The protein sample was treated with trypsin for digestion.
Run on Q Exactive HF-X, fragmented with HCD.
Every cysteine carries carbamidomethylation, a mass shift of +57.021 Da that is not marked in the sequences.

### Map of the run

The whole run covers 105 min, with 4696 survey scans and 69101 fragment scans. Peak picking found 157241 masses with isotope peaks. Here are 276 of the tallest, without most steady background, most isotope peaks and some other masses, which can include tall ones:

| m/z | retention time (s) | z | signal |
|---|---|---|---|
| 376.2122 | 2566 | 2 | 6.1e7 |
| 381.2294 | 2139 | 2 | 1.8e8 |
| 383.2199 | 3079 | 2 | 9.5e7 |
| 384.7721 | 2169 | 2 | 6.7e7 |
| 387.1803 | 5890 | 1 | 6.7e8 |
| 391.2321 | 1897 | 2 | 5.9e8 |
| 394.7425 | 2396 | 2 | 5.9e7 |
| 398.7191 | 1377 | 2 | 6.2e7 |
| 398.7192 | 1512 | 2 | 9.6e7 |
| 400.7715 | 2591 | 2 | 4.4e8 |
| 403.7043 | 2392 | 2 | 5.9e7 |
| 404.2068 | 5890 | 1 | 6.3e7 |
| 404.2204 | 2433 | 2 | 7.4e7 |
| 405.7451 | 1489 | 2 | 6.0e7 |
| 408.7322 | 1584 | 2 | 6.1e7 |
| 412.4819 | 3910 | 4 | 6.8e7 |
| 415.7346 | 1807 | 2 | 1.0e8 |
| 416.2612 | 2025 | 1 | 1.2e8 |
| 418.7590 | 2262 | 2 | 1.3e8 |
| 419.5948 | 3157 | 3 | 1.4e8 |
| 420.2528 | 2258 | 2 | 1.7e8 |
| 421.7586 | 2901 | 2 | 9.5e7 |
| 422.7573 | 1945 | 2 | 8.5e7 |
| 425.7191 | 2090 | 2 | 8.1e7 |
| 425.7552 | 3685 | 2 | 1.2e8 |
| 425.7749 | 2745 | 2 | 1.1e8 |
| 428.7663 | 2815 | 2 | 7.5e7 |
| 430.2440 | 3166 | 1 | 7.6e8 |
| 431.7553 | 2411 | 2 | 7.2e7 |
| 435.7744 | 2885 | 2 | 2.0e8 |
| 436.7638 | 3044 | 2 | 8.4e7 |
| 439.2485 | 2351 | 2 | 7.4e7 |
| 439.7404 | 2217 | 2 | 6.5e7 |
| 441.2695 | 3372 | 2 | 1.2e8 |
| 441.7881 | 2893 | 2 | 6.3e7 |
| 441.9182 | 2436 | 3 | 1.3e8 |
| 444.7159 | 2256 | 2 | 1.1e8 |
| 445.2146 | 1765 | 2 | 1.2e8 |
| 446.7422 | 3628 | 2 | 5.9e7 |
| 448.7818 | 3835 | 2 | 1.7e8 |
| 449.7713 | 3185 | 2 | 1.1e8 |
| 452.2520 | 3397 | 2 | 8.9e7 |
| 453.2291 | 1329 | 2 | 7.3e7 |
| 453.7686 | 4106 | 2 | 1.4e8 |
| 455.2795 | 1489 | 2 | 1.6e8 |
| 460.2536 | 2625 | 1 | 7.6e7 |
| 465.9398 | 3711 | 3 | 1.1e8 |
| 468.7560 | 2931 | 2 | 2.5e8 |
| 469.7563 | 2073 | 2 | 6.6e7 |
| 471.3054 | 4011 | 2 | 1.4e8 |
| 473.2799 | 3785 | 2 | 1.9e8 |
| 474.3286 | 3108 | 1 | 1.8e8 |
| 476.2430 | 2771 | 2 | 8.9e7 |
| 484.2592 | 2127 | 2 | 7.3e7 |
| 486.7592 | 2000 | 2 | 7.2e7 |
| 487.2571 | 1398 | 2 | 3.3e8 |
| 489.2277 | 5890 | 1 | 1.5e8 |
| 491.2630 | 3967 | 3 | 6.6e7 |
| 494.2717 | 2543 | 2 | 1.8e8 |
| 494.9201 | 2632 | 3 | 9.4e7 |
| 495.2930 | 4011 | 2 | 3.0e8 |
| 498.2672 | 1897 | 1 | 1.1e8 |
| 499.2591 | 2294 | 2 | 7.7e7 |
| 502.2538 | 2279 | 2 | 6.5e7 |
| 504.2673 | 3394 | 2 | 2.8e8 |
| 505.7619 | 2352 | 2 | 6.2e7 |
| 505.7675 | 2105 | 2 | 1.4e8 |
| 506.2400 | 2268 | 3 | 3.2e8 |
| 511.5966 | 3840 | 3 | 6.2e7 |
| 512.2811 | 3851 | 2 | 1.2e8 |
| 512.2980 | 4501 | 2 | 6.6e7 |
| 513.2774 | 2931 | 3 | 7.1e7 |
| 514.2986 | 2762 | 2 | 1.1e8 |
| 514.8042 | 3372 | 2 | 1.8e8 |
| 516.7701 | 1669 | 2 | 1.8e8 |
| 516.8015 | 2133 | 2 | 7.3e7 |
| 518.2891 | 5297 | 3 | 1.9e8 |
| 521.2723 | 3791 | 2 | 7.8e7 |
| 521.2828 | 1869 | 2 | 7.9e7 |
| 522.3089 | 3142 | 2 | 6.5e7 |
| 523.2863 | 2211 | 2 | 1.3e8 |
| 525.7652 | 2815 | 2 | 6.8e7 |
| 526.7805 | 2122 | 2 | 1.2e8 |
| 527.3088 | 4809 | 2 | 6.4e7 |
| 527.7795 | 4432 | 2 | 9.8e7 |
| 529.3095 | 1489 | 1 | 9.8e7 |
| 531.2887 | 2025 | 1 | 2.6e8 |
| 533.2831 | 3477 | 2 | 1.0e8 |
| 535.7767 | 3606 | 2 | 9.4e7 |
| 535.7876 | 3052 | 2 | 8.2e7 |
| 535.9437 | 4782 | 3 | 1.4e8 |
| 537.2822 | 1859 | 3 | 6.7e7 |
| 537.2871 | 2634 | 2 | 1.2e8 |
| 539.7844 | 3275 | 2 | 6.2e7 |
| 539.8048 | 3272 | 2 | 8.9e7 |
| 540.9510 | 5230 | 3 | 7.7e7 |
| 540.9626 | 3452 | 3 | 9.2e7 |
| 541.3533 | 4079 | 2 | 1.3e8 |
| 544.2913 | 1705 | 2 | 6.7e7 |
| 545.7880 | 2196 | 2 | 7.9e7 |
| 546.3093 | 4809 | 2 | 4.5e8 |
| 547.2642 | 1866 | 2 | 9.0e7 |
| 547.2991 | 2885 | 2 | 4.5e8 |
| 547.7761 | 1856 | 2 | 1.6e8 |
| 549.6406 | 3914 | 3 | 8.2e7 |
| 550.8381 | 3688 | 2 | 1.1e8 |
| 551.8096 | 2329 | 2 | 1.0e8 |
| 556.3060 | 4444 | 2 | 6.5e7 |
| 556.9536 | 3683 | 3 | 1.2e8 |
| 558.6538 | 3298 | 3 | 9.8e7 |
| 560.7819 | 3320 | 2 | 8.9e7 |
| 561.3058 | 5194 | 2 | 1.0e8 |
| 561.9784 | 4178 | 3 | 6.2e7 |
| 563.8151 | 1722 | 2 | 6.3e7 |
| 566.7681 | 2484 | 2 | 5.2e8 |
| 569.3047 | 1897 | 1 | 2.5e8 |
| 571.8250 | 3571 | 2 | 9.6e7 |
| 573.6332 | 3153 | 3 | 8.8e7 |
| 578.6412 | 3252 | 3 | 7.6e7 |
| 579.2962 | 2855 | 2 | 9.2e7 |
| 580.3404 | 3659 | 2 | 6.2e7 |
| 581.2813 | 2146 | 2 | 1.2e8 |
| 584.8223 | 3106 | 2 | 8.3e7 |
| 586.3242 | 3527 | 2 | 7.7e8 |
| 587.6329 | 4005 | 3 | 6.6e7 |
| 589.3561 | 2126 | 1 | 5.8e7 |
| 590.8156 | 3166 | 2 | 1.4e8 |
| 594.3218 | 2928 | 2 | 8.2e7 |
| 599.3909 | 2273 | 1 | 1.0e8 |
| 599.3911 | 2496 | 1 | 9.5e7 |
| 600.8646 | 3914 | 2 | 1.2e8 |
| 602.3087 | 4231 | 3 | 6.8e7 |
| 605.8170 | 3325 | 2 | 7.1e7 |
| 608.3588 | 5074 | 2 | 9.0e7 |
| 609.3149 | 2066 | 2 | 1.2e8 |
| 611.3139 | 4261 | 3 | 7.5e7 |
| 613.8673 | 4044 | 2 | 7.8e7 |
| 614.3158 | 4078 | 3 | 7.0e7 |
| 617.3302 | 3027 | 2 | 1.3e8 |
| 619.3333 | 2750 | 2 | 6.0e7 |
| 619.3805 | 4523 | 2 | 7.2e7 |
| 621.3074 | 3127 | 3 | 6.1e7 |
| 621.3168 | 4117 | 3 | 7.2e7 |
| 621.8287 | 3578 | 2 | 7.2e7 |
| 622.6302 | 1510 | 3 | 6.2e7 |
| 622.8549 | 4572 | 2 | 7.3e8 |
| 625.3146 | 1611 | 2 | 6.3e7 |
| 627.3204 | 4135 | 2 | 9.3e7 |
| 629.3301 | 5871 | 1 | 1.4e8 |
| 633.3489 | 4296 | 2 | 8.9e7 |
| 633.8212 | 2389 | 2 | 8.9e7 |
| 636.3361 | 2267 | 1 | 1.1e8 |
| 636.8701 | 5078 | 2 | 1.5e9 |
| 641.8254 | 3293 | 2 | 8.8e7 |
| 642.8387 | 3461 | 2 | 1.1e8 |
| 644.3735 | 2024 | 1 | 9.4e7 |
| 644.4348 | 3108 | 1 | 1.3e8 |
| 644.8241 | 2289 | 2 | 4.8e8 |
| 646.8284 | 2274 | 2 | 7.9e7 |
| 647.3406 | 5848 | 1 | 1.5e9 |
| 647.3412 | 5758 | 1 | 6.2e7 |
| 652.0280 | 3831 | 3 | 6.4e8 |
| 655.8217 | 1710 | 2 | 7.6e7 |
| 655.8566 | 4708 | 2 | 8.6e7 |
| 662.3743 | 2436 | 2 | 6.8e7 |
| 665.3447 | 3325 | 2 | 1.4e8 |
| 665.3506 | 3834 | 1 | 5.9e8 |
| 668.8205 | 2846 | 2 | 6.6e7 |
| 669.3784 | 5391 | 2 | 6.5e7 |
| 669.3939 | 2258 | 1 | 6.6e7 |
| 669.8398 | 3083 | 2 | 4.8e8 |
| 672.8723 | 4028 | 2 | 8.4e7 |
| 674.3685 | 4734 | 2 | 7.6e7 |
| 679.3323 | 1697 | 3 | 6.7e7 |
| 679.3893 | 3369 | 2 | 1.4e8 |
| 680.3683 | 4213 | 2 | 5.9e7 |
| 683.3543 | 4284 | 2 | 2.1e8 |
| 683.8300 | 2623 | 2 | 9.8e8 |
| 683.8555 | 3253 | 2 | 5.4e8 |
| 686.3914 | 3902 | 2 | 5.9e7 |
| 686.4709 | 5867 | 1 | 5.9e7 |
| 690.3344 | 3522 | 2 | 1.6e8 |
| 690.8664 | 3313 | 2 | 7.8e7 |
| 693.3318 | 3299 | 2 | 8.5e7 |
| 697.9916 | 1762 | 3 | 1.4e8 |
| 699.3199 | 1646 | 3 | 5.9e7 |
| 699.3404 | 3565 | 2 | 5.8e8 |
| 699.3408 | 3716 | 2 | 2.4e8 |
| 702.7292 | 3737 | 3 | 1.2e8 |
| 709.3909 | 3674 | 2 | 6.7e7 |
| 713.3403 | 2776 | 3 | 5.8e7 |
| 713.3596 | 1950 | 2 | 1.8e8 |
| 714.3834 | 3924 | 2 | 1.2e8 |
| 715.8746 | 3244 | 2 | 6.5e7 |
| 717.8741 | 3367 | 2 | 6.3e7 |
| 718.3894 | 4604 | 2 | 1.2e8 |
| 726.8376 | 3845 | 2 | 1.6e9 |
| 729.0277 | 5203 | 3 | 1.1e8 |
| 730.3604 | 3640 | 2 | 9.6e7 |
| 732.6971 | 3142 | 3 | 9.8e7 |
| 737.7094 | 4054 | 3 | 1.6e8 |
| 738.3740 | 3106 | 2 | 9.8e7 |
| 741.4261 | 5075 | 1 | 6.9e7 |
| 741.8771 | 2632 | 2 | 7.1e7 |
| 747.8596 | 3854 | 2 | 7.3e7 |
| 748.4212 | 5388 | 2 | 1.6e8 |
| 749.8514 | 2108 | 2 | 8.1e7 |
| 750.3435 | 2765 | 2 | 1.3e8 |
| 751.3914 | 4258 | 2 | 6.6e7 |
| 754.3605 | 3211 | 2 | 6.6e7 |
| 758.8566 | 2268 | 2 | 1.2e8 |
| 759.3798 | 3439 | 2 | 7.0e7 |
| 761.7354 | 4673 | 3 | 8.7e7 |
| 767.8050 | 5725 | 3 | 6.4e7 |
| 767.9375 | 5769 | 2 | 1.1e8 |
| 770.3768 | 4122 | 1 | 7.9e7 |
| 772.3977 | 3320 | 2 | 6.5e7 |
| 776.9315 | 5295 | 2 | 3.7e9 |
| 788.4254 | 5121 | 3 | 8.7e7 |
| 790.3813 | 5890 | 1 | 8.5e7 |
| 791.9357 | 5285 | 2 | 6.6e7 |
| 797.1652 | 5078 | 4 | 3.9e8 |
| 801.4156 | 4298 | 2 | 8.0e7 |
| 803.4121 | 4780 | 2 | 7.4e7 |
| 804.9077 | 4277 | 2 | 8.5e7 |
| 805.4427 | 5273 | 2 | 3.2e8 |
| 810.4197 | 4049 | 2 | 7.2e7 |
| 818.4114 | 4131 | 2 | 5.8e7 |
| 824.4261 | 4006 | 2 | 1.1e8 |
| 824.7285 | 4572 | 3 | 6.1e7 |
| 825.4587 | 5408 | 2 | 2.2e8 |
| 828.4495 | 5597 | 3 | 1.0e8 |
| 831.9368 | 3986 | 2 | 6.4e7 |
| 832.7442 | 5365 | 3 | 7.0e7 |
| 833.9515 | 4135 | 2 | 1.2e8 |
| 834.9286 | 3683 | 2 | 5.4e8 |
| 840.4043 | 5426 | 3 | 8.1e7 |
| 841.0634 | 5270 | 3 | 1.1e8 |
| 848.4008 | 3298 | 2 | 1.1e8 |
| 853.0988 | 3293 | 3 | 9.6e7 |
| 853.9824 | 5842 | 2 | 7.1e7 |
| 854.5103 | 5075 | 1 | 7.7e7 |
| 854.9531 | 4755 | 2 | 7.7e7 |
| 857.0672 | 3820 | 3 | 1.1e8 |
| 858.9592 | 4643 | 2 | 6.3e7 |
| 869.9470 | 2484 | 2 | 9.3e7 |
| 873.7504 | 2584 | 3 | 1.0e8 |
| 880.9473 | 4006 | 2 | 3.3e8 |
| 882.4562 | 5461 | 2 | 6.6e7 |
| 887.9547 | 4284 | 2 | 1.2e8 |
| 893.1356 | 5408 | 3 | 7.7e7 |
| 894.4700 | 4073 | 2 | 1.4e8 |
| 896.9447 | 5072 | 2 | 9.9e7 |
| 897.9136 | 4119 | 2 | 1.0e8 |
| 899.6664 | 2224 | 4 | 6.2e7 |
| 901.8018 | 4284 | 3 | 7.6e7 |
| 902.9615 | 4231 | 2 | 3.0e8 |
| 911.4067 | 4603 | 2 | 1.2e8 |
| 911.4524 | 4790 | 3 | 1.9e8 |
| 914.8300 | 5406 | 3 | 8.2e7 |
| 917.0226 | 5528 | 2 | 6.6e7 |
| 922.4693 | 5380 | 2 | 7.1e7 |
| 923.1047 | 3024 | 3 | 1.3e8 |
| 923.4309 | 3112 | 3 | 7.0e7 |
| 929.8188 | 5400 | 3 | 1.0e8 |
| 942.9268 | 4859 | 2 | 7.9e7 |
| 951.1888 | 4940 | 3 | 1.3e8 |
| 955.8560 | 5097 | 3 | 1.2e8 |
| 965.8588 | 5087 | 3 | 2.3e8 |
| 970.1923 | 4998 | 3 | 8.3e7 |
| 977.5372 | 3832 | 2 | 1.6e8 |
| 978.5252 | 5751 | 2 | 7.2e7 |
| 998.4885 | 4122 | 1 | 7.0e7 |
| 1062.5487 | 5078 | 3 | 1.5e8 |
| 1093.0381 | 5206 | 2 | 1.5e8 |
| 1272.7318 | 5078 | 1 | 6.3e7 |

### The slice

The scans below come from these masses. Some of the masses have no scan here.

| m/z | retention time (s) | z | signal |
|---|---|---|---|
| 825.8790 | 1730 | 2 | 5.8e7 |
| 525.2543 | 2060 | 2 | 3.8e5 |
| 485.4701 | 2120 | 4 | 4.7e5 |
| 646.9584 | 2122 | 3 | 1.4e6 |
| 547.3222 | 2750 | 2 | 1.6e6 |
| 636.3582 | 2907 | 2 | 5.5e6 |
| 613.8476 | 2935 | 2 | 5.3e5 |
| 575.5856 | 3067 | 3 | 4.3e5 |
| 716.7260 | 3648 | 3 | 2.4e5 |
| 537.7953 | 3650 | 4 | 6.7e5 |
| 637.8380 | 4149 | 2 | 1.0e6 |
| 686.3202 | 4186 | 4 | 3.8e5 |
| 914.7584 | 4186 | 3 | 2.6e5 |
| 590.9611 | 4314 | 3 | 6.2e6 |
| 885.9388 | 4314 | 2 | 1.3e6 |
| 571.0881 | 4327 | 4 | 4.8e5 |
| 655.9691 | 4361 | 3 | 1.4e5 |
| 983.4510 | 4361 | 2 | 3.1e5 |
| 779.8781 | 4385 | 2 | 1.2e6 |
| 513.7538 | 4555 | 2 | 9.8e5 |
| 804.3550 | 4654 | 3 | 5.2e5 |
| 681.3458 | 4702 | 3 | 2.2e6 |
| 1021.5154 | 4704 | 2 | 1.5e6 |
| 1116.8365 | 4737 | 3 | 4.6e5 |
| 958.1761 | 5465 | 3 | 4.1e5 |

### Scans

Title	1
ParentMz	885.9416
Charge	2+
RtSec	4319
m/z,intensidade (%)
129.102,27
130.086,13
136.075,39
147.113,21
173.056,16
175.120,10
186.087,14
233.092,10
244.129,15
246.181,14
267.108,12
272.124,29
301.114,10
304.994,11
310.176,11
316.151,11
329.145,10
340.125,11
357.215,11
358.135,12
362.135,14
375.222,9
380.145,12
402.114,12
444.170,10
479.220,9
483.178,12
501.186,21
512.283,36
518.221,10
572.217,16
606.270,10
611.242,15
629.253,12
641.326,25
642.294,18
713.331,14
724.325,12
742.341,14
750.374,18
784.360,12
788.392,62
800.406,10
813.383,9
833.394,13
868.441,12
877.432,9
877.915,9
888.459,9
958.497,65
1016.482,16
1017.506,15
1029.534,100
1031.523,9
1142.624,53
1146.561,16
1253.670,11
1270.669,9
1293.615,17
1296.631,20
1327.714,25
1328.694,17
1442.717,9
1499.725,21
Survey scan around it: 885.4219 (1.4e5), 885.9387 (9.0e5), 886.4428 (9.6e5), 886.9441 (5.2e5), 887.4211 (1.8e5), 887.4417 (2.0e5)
ID: DGVGDGQLAAVFEHEVK (firm)
Fragment annotation:
ion	m/z
y1-H2O+	129.102
y1-NH3+	130.086
y1+	147.113
b2+	173.056
internal GQ	186.087
a3+	244.129
y2+	246.181
internal EH	267.108
b3+	272.124
internal DGQ	301.114
b4+	329.145
y3-H2O+	357.215
internal GDGQ	358.135
y3+	375.222
b5+	444.170
b6-H2O+	483.178
b6+	501.186
y4+	512.283
b7-H2O+	611.242
b7+	629.253
y5+	641.326
b8-H2O+	724.325
b8+	742.341
y14++	750.374
y6+	788.392
b9+	813.383
p-NH3++	877.432
y8+	958.497
y9+	1029.534
y10+	1142.624
y11-NH3+	1253.670
y11+	1270.669
y12+	1327.714
y13+	1442.717
y14+	1499.725

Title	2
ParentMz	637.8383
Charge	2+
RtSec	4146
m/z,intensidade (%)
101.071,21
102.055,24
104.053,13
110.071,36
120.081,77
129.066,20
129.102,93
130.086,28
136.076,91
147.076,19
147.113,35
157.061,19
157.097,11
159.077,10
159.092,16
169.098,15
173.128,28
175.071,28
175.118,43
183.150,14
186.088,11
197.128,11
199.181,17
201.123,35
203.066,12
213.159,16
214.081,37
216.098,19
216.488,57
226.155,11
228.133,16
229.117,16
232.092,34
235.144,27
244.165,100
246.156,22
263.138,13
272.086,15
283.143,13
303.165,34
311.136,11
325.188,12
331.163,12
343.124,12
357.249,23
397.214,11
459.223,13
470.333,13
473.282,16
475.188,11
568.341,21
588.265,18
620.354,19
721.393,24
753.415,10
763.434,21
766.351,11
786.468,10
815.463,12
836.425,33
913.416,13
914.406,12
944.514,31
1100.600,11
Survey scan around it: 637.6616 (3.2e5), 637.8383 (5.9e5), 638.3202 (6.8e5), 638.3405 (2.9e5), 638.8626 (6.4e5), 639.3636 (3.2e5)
ID: SSGVEDMVLLPK (firm)
Fragment annotation:
ion	m/z
immonium E	102.055
immonium M	104.053
y1-H2O+	129.102
y1-NH3+	130.086
a2+	147.076
y1+	147.113
b2-H2O+	157.061
b2+	175.071
b3-H2O+	214.081
y2-H2O+	226.155
b3+	232.092
y2+	244.165
a4+	303.165
b4+	331.163
y3+	357.249
internal DMVL	459.223
y4+	470.333
internal VEDM	475.188
y7+	815.463
y8+	944.514
y10+	1100.600

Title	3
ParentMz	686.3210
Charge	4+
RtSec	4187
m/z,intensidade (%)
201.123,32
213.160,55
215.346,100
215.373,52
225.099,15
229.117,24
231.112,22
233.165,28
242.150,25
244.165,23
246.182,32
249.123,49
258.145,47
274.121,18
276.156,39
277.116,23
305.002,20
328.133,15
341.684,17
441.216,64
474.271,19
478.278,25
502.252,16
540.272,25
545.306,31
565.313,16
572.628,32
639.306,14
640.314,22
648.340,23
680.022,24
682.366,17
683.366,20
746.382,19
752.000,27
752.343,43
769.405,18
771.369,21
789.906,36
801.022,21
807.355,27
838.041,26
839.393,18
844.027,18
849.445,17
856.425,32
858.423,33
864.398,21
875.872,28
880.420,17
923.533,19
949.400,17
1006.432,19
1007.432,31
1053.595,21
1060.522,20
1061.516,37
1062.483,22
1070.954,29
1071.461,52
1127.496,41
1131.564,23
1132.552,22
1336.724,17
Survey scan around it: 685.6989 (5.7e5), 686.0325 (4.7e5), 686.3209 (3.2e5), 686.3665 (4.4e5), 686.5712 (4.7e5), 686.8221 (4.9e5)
ID: LVEFLENFHTDRTEDEQFTDEK (good)
Fragment annotation:
ion	m/z
b2+	213.160
y2-H2O+	258.145
y2+	276.156
y5+	639.306
y18+++	752.000
y19+++	801.022
y13++	807.355
y20+++	844.027
y14++	875.872
y15++	949.400
y16++	1006.432
y17++	1070.954
y17++ isotope	1071.461
y18++	1127.496

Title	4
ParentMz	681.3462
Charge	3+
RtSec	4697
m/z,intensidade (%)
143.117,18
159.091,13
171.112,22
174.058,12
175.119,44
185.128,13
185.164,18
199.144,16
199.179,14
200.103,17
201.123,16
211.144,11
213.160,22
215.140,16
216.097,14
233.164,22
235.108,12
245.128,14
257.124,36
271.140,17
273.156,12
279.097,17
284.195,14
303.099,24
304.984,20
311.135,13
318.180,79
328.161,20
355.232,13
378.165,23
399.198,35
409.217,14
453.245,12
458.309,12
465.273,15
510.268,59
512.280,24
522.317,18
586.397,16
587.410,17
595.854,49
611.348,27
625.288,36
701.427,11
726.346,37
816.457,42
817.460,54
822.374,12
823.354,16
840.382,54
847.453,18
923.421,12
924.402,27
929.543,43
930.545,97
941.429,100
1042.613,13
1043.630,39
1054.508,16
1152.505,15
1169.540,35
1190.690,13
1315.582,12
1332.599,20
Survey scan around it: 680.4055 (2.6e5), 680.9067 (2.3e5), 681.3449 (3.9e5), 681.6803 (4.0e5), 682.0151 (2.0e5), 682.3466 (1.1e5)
ID: GAQAAIVVYDITNTDTFSR (firm)
Fragment annotation:
ion	m/z
y1+	175.119
internal AI	185.128
internal IV-CO	185.164
internal VV	199.144
internal AQ	200.103
internal IV	213.160
internal IT	215.140
internal TN	216.097
internal FS	235.108
y2-NH3+	245.128
b3+	257.124
internal AQA	271.140
internal YD	279.097
internal AIV	284.195
b4-NH3+	311.135
b4+	328.161
internal AAIV	355.232
internal VYD	378.165
b5+	399.198
y3+	409.217
y4+	510.268
b6+	512.280
b7+	611.348
y5+	625.288
y6+	726.346
y7-H2O+	822.374
y7-NH3+	823.354
y7+	840.382
y8-H2O+	923.421
y8-NH3+	924.402
y8+	941.429
y9+	1054.508
y10-NH3+	1152.505
y10+	1169.540
y11-NH3+	1315.582
y11+	1332.599
Likely interfering peptide: GLFIIDDKGILR (2+, m/z 680.40): b2+ 171.112, b3+ 318.180, y4+ 458.309, y6+ 701.427, y7+ 816.457, y8+ 929.543

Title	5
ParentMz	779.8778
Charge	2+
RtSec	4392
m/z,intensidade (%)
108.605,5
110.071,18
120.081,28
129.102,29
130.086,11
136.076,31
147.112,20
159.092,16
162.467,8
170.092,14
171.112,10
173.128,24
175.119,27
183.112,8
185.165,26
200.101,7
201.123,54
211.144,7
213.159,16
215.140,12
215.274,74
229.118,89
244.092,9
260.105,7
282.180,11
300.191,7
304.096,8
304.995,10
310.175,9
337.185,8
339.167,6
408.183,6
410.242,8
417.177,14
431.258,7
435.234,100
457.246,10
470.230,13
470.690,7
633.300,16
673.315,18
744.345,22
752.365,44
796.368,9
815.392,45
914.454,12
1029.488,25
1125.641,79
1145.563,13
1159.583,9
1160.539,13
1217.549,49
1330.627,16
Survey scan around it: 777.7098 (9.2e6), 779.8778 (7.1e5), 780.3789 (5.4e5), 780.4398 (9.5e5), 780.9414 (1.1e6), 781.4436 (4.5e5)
ID: VEIGMDVAASEFYK (firm)
Fragment annotation:
ion	m/z
immonium F	120.081
y1-H2O+	129.102
y1-NH3+	130.086
immonium Y	136.076
y1+	147.112
a2+	201.123
b2+	229.118
internal GMD	304.096
y2+	310.175
internal IGMD	417.177
y3+	457.246
y5+	673.315
b7+	744.345
b8+	815.392
y8+	914.454
y9+	1029.488
y10+	1160.539
y11+	1217.549
y12+	1330.627

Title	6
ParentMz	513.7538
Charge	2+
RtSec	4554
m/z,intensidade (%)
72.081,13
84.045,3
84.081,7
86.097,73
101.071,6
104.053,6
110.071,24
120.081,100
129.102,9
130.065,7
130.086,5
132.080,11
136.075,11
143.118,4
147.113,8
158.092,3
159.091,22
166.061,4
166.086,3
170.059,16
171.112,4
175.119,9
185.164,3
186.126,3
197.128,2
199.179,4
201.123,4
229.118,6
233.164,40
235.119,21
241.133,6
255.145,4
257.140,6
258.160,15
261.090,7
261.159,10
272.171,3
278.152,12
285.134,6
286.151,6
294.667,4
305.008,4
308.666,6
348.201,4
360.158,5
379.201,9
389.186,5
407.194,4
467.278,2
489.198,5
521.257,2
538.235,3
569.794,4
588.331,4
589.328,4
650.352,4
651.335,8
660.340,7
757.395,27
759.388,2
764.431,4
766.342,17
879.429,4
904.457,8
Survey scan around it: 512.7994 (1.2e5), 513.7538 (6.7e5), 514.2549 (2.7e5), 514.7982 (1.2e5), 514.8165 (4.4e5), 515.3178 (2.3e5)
ID: FLDLMEMK (good)
Fragment annotation:
ion	m/z
immonium E-H2O	84.045
immonium K-NH3	84.081
immonium L/I	86.097
immonium M	104.053
immonium F	120.081
y1-H2O+	129.102
y1-NH3+	130.086
y1+	147.113
internal LD-CO	201.123
internal LD	229.118
a2+	233.164
internal ME	261.090
b2+	261.159
y2+	278.152
internal DLM	360.158
y3-H2O+	389.186
y3+	407.194
internal DLME	489.198
y4+	538.235
y6+	766.342
y7+	879.429

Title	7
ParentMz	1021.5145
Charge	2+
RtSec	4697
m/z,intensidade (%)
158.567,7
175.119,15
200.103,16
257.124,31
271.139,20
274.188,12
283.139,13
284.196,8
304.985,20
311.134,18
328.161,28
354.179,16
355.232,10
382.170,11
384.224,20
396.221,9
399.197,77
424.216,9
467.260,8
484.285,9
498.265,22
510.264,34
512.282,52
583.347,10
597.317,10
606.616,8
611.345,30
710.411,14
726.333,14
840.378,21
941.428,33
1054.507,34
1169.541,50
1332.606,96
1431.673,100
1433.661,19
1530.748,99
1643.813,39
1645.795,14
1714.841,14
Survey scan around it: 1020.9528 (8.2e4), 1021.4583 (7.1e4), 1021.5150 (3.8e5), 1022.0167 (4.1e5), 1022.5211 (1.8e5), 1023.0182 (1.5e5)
The same neutral mass as scan 4, in a different charge state and at about the same time. Shared peaks include scan 4's y1+, y4+, y6+, y7+, y8+, y9+, y10+ and y11+.
ID: GAQAAIVVYDITNTDTFSR (firm)
Fragment annotation:
ion	m/z
y1+	175.119
internal AQ	200.103
b3+	257.124
internal AQA	271.139
internal AIV	284.196
b4-NH3+	311.134
b4+	328.161
internal AAIV	355.232
b5-NH3+	382.170
internal QAAI	384.224
b5+	399.197
a6+	484.285
y4+	510.264
b6+	512.282
b7+	611.345
b8+	710.411
y6+	726.333
y7+	840.378
y8+	941.428
y9+	1054.507
y10+	1169.541
y11+	1332.606
y12+	1431.673
y13+	1530.748
y14+	1643.813
y15+	1714.841

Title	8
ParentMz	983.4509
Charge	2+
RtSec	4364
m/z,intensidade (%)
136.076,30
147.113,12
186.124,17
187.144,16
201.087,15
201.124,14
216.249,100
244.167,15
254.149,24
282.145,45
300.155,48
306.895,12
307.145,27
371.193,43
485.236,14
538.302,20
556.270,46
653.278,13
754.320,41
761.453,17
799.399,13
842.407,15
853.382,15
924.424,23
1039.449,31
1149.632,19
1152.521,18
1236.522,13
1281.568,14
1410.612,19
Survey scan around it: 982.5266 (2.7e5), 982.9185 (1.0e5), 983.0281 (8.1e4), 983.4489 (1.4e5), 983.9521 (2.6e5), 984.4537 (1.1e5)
ID: (ac)-ASVANAEELDAVTCSVCK (firm)
Fragment annotation:
ion	m/z
y1+	147.113
b2+	201.087
internal VT	201.124
b3-H2O+	282.145
b3+	300.155
y2+	307.145
b4+	371.193
b5+	485.236
b6+	556.270
y5+	653.278
y6+	754.320
y7+	853.382
y8+	924.424
y9+	1039.449
y10+	1152.521
y11+	1281.568
y12+	1410.612

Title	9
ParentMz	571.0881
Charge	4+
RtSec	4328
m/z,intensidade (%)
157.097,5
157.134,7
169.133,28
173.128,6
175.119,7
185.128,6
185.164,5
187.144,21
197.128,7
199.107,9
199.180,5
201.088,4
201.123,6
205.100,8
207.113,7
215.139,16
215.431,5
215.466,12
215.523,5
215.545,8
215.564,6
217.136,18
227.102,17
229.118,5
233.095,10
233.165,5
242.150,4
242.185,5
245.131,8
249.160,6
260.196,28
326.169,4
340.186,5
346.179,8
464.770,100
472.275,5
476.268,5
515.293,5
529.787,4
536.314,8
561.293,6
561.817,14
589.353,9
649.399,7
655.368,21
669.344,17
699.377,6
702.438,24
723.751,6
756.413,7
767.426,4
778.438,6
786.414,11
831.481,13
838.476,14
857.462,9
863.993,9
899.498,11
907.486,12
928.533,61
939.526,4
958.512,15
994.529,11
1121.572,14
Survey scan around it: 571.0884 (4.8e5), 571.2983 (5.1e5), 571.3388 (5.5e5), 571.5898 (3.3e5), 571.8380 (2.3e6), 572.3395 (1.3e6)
ID: IAELKPDIVILHTPHGISLSK (good)
Fragment annotation:
ion	m/z
a2+	157.134
b2+	185.128
y10-H2O++	529.787
b7+	767.426
y8+	838.476
y16++	863.993
y9+	939.526

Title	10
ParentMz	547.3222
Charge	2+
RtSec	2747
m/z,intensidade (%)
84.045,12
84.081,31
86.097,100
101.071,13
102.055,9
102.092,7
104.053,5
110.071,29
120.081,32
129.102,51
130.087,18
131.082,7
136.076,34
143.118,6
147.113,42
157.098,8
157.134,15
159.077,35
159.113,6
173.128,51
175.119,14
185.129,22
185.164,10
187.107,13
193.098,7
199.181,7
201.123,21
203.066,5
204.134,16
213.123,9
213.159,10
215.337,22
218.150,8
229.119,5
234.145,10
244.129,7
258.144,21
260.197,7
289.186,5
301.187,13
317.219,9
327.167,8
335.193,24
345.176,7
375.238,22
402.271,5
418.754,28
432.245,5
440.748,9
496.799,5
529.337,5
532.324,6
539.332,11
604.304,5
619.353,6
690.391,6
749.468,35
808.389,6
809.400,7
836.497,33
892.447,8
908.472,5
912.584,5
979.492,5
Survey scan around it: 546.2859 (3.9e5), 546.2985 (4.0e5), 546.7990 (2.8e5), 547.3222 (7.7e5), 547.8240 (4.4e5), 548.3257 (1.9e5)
ID: TGVSPLHLAAK (firm)
Fragment annotation:
ion	m/z
immonium K-NH3	84.081
immonium L/I	86.097
immonium H	110.071
y1-H2O+	129.102
y1-NH3+	130.087
a2+	131.082
y1+	147.113
internal GV	157.098
internal LA-CO	157.134
b2+	159.077
internal VS-CO	159.113
internal LA	185.129
internal VS	187.107
y2-NH3+	201.123
y2+	218.150
internal GVS	244.129
b3+	258.144
y3+	289.186
b4-H2O+	327.167
b4+	345.176
y7++	375.238
y4+	402.271
y8++	418.754
y10++	496.799
internal PLHLA	532.324
y5+	539.332
y7+	749.468
y8+	836.497

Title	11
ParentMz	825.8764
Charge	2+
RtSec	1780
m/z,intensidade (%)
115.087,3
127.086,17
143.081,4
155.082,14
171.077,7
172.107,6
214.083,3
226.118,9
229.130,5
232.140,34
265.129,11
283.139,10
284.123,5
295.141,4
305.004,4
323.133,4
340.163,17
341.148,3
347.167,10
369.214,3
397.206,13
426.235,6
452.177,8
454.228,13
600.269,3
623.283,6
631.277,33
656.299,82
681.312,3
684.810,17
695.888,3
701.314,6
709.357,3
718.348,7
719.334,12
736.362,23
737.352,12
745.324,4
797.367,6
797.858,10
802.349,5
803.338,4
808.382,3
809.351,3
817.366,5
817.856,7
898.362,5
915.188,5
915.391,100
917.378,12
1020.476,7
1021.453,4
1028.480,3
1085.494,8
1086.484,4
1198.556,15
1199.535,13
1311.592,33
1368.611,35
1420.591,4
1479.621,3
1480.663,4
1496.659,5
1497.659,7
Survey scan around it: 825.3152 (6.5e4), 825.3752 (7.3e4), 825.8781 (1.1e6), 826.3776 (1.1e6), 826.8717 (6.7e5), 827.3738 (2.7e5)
ID: none found

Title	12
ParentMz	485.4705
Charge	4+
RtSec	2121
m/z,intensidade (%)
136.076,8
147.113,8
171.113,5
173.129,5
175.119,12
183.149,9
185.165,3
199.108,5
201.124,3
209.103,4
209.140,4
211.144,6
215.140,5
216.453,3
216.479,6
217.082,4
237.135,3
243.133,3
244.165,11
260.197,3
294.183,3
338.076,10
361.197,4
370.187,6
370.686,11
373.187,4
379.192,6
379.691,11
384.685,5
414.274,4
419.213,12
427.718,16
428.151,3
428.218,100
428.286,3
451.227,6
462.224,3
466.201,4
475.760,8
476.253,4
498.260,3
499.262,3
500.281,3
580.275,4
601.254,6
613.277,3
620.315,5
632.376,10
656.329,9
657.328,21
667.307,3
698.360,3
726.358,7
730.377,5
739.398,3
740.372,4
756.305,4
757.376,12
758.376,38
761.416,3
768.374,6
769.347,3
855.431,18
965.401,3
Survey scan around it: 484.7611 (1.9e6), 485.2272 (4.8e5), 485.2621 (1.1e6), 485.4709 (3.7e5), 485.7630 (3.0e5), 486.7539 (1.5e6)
ID: HVTERENGYDASEFER (fair)
Fragment annotation:
ion	m/z
immonium Y	136.076
y1+	175.119
a2+	209.140
b2+	237.135
y3+	451.227
b8++	462.224
y4+	580.275
b10++	601.254
y5+	667.307

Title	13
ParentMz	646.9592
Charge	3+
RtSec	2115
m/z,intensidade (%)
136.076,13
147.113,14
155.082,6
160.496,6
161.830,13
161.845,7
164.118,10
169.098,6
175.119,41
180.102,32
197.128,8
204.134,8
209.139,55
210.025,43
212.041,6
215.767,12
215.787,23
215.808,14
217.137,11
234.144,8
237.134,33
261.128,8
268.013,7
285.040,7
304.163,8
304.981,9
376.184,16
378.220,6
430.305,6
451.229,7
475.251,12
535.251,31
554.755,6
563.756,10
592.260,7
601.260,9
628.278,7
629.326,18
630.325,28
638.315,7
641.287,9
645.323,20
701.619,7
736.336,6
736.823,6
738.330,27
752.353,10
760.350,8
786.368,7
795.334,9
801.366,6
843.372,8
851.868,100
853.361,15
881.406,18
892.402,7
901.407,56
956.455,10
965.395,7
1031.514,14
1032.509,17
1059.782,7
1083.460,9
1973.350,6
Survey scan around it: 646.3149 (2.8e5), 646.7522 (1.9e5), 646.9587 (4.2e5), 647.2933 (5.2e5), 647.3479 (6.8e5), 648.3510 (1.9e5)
ID: HVTERENGYDASEFER (good)
Fragment annotation:
ion	m/z
immonium Y	136.076
y1+	175.119
a2+	209.139
b2+	237.134
y2+	304.163
y3+	451.229
b10-H2O++	592.260
b10++	601.260
b11-NH3++	628.278
p-NH3+++	641.287
y12++	736.823
y6+	738.330
y14++	851.868
y7+	853.361
y15-H2O++	892.402
y15++	901.407

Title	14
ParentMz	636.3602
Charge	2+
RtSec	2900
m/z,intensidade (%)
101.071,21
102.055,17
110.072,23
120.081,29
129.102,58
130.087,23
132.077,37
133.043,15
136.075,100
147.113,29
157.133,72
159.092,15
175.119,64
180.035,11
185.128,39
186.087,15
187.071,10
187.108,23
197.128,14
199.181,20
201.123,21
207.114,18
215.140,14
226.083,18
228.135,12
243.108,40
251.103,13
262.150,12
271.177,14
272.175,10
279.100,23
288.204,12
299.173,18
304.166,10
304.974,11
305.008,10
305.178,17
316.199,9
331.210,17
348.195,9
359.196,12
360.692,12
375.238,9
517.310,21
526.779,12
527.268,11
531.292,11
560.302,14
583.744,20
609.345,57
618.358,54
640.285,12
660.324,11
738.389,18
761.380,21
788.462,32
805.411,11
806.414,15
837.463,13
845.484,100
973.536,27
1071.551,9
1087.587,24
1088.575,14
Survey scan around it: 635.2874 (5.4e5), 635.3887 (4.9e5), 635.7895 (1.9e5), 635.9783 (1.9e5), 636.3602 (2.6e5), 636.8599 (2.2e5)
ID: AINQGGLTSVGVR (firm)
Fragment annotation:
ion	m/z
immonium Q	101.071
a2+	157.133
y1+	175.119
b2+	185.128
internal GGL	228.135
internal QGG	243.108
a3+	271.177
b3+	299.173
y3+	331.210
internal GLTS	359.196
y5+	517.310
y6+	618.358
y8+	788.462
y9+	845.484
y10+	973.536
y11+	1087.587

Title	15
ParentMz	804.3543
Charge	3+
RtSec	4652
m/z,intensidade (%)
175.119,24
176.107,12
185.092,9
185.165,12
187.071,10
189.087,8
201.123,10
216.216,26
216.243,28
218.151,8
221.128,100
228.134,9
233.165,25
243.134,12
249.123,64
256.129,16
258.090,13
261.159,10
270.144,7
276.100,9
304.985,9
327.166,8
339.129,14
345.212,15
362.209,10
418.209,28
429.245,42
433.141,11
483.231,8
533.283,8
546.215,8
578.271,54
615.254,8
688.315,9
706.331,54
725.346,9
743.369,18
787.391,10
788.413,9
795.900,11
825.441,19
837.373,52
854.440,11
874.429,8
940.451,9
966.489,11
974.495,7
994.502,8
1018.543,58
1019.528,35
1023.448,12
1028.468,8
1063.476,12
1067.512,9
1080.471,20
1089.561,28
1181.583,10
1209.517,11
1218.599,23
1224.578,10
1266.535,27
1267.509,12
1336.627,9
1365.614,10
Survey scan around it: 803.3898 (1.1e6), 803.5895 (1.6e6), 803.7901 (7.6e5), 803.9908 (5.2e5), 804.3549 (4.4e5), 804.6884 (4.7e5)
ID: EGDMISNGEIVGEGWMQGTNMR (firm)
Fragment annotation:
ion	m/z
y1+	175.119
b2+	187.071
b4+	433.141
b5+	546.215
y5+	578.271
y6-H2O+	688.315
y6+	706.331
y7+	837.373
y8+	1023.448
y9+	1080.471
y10+	1209.517
y11+	1266.535
y12+	1365.614

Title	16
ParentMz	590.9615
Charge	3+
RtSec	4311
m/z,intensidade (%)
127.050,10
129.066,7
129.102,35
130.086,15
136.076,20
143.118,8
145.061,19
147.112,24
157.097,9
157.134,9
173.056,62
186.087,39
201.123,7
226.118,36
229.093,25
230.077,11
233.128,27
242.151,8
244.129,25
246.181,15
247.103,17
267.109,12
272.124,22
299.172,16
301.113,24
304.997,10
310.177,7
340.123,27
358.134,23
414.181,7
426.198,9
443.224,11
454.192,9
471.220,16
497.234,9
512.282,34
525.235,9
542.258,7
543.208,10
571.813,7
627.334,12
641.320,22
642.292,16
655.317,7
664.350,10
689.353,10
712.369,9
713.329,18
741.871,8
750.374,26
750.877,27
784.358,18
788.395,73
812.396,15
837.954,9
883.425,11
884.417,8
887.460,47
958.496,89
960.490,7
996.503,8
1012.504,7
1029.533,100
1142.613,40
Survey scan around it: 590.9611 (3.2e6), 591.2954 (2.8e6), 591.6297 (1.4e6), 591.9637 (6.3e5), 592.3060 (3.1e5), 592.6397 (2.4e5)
The same neutral mass as scan 1, at another charge and at about the same time. Recurring here: scan 1's y2+, y4+, y5+, y6+, y8+, y9+, y10+ and y14++.
ID: DGVGDGQLAAVFEHEVK (firm)
Fragment annotation:
ion	m/z
y1-H2O+	129.102
y1-NH3+	130.086
a2+	145.061
y1+	147.112
internal GV	157.097
b2+	173.056
internal GQ	186.087
internal GDG	230.077
internal QL	242.151
a3+	244.129
y2+	246.181
internal EH	267.109
b3+	272.124
internal GQL	299.172
internal DGQ	301.113
internal GDGQ	358.134
y4+	512.282
y10++	571.813
y11-NH3++	627.334
y5+	641.320
y12++	664.350
y14-NH3++	741.871
y14++	750.374
y14++ isotope	750.877
y6+	788.395
b10+	884.417
y7+	887.460
y8+	958.496
y9-NH3+	1012.504
y9+	1029.533
y10+	1142.613

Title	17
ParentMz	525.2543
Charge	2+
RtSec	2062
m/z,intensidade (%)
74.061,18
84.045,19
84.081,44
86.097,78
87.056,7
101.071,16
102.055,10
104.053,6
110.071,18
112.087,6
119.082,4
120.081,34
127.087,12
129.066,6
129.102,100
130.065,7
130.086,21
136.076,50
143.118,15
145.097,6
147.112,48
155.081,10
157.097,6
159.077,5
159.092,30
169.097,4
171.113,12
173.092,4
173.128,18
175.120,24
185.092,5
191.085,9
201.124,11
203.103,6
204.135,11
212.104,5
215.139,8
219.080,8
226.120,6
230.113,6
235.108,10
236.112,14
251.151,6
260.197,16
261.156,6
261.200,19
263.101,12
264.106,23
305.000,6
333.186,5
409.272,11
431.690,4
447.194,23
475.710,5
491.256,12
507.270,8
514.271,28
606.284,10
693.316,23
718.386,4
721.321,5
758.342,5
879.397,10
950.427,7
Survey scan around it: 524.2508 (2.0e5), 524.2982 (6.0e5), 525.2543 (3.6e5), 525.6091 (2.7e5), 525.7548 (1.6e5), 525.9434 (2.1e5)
ID: VAWSDGTASR (firm)
Fragment annotation:
ion	m/z
immonium T	74.061
immonium R-NH3	112.087
a2+	143.118
immonium W	159.092
b2+	171.113
y1+	175.120
y3+	333.186
y8-NH3++	431.690
y5+	491.256
y6+	606.284
y7+	693.316
y8+	879.397
y9+	950.427

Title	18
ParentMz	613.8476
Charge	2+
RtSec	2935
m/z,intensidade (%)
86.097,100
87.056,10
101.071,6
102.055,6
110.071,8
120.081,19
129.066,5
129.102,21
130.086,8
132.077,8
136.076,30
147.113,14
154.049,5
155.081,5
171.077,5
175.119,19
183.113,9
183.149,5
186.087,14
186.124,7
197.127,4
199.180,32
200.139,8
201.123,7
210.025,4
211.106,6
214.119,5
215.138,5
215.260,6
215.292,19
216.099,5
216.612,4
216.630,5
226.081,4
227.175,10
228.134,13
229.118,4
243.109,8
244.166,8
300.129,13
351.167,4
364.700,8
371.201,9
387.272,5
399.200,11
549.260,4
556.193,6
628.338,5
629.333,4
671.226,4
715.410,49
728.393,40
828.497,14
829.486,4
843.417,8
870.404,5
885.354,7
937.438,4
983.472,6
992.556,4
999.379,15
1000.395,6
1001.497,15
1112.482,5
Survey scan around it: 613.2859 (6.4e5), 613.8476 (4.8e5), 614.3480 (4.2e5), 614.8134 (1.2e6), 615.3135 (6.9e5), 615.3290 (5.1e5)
ID: unknown

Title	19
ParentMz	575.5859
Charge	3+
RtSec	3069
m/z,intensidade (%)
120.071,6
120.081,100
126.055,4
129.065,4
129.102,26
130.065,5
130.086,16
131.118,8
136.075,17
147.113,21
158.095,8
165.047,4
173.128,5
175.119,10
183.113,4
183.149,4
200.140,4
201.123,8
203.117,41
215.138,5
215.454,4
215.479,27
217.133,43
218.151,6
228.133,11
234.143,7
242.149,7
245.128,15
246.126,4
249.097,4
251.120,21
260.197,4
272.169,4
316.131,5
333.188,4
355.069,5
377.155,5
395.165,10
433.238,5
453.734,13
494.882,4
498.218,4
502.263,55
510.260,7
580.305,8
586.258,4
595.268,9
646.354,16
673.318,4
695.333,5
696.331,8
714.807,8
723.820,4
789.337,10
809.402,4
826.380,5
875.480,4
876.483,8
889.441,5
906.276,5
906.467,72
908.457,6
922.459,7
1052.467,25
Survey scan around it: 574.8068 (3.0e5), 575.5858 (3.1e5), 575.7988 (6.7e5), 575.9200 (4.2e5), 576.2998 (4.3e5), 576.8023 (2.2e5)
ID: FMEQHPEMDFSQAK (firm)
Fragment annotation:
ion	m/z
immonium F	120.081
y1-H2O+	129.102
y1-NH3+	130.086
y1+	147.113
y2-H2O+	200.140
y2-NH3+	201.123
y2+	218.151
a2+	251.120
b6-NH3++	377.155
internal EQH	395.165
y4+	433.238
y5+	580.305
y10-H2O++	586.258
y10++	595.268
y6+	695.333
y12-H2O++	714.807
y12++	723.820
y13++	789.337
y7+	826.380
y9+	1052.467

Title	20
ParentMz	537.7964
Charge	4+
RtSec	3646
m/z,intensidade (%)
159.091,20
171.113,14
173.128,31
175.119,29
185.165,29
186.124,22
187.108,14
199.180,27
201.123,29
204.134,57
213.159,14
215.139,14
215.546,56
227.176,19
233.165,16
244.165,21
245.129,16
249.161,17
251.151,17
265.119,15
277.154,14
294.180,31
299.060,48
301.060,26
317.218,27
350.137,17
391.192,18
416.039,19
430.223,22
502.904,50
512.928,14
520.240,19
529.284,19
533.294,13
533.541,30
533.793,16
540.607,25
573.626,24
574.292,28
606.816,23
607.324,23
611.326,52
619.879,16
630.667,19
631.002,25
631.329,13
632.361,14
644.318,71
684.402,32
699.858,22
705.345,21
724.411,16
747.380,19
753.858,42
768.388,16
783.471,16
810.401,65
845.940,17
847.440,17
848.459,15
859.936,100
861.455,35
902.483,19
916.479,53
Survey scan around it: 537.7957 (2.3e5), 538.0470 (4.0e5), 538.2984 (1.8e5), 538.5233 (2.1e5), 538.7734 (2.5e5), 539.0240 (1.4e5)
ID: RLCVDHEEVRPDIVILGK (firm)
Fragment annotation:
ion	m/z
internal LG	171.113
internal IV-CO	185.165
y2-H2O+	186.124
y2-NH3+	187.108
internal IL-CO	199.180
y2+	204.134
internal IV	213.159
internal IL	227.176
y3+	317.218
b6++	391.192
b3+	430.223
b12+++	502.904
b8++	520.240
p-H2O++++	533.294
p-NH3++++	533.541
p-NH3++++ isotope	533.793
b13+++	540.607
b14+++	573.626
b15+++	611.326
y11++	619.879
b5+	644.318
y12++	684.402
b12++	753.858
b13++	810.401
b14++	859.936
b15++	916.479

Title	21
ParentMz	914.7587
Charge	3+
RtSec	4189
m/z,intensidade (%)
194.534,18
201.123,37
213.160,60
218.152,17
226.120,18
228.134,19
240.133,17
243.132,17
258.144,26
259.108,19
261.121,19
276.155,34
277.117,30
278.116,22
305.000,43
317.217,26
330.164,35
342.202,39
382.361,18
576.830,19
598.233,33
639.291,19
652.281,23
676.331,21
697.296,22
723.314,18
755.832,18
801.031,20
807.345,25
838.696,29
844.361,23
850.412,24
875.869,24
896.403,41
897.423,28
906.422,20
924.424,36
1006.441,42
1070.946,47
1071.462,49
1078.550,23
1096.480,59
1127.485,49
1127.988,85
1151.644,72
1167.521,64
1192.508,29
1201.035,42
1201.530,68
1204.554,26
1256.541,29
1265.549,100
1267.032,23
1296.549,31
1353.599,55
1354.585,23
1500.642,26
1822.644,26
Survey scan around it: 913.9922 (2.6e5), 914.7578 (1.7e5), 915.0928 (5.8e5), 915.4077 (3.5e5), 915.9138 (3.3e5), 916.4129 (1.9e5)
Same neutral mass as scan 3, in a different charge state and at about the same time. The peaks in common include scan 3's b2+, y2+, y5+, y13++, y14++, y16++, y17++ and y18++.
ID: LVEFLENFHTDRTEDEQFTDEK (good)
Fragment annotation:
ion	m/z
b2+	213.160
y2-H2O+	258.144
y2+	276.155
b3+	342.202
y5+	639.291
y13++	807.345
y14++	875.869
y7+	896.403
y16++	1006.441
y17++	1070.946
y18++	1127.485
y18++ isotope	1127.988
b19-H2O++	1167.521
y19-NH3++	1192.508
y19++	1201.035
y19++ isotope	1201.530
y20-H2O++	1256.541
y20++	1265.549

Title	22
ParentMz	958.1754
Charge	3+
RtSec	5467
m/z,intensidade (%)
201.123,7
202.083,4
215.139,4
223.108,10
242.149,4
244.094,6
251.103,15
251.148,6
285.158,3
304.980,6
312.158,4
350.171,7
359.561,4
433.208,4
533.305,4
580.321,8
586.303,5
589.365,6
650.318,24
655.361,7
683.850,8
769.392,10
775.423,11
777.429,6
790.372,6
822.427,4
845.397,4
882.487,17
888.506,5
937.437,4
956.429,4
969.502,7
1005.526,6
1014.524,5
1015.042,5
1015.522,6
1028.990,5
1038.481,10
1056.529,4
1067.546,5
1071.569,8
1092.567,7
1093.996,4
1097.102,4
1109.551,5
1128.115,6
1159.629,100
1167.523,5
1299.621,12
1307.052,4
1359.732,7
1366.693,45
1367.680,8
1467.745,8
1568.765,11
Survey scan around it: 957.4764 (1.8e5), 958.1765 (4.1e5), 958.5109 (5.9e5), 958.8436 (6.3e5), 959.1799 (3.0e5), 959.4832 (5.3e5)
ID: HIQYLNLSSNELTSLPSSIGELSTLR (good)
Fragment annotation:
ion	m/z
internal LS	201.123
internal SN	202.083
internal LT	215.139
internal IQ	242.149
b2+	251.148
y11++	580.321
y5+	589.365
b11++	650.318
b5+	655.361
b6+	769.392
y7+	775.423
b7+	882.487
y8+	888.506
b8+	969.502
b9+	1056.529
y21++	1109.551
y11+	1159.629
b11+	1299.621
y13+	1359.732

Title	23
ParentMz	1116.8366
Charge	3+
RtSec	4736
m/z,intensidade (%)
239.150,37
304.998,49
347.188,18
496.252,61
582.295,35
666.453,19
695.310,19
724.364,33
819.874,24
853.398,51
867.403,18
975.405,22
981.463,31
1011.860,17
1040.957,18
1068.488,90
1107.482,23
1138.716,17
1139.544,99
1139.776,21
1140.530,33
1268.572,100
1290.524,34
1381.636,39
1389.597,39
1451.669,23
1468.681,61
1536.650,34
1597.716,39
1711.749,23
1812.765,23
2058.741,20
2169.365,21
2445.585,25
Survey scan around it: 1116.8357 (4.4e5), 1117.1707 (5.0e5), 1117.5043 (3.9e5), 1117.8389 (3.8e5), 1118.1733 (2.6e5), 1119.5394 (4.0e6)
ID: VRPNDGPCFSCVFTNQ(deam)SLEASQEEVSSFR (tentative) / VRPNDGPCFSCVFTN(deam)QSLEASQEEVSSFR (tentative)
Positional isomers that this scan does not fully resolve.
Fragment annotation for the first candidate:
ion	m/z
b2-NH3+	239.150
y4+	496.252
b5+	582.295
b12++	695.310
y6+	724.364
y7+	853.398
b17-H2O++	975.405
y8+	981.463
b18++	1040.957
y9+	1068.488
y10+	1139.544
y11+	1268.572
b11+	1290.524
y12+	1381.636
b12+	1389.597
y13-NH3+	1451.669
y13+	1468.681
b13+	1536.650
y14+	1597.716
y15+	1711.749

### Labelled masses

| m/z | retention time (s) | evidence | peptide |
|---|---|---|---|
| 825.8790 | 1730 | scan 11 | unlabelled |
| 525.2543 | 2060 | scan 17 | VAWSDGTASR |
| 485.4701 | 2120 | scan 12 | HVTERENGYDASEFER (uncertain) |
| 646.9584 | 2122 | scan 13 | HVTERENGYDASEFER |
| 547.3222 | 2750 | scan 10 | TGVSPLHLAAK |
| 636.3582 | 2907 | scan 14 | AINQGGLTSVGVR |
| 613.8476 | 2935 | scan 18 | unlabelled |
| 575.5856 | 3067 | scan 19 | FMEQHPEMDFSQAK |
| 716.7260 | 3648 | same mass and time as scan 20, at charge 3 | RLCVDHEEVRPDIVILGK |
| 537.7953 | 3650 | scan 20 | RLCVDHEEVRPDIVILGK |
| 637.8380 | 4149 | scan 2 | SSGVEDMVLLPK |
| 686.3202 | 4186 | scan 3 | LVEFLENFHTDRTEDEQFTDEK |
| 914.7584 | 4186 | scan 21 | LVEFLENFHTDRTEDEQFTDEK |
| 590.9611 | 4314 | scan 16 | DGVGDGQLAAVFEHEVK |
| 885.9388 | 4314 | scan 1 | DGVGDGQLAAVFEHEVK |
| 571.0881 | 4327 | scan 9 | IAELKPDIVILHTPHGISLSK |
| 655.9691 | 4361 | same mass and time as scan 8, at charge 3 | (ac)-ASVANAEELDAVTCSVCK |
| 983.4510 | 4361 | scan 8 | (ac)-ASVANAEELDAVTCSVCK |
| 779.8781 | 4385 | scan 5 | VEIGMDVAASEFYK |
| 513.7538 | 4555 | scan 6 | FLDLMEMK |
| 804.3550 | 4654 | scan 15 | EGDMISNGEIVGEGWMQGTNMR |
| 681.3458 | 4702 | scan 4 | GAQAAIVVYDITNTDTFSR |
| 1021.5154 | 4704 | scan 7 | GAQAAIVVYDITNTDTFSR |
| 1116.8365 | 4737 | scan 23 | VRPNDGPCFSCVFTNQ(deam)SLEASQEEVSSFR (site uncertain) |
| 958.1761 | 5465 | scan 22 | HIQYLNLSSNELTSLPSSIGELSTLR |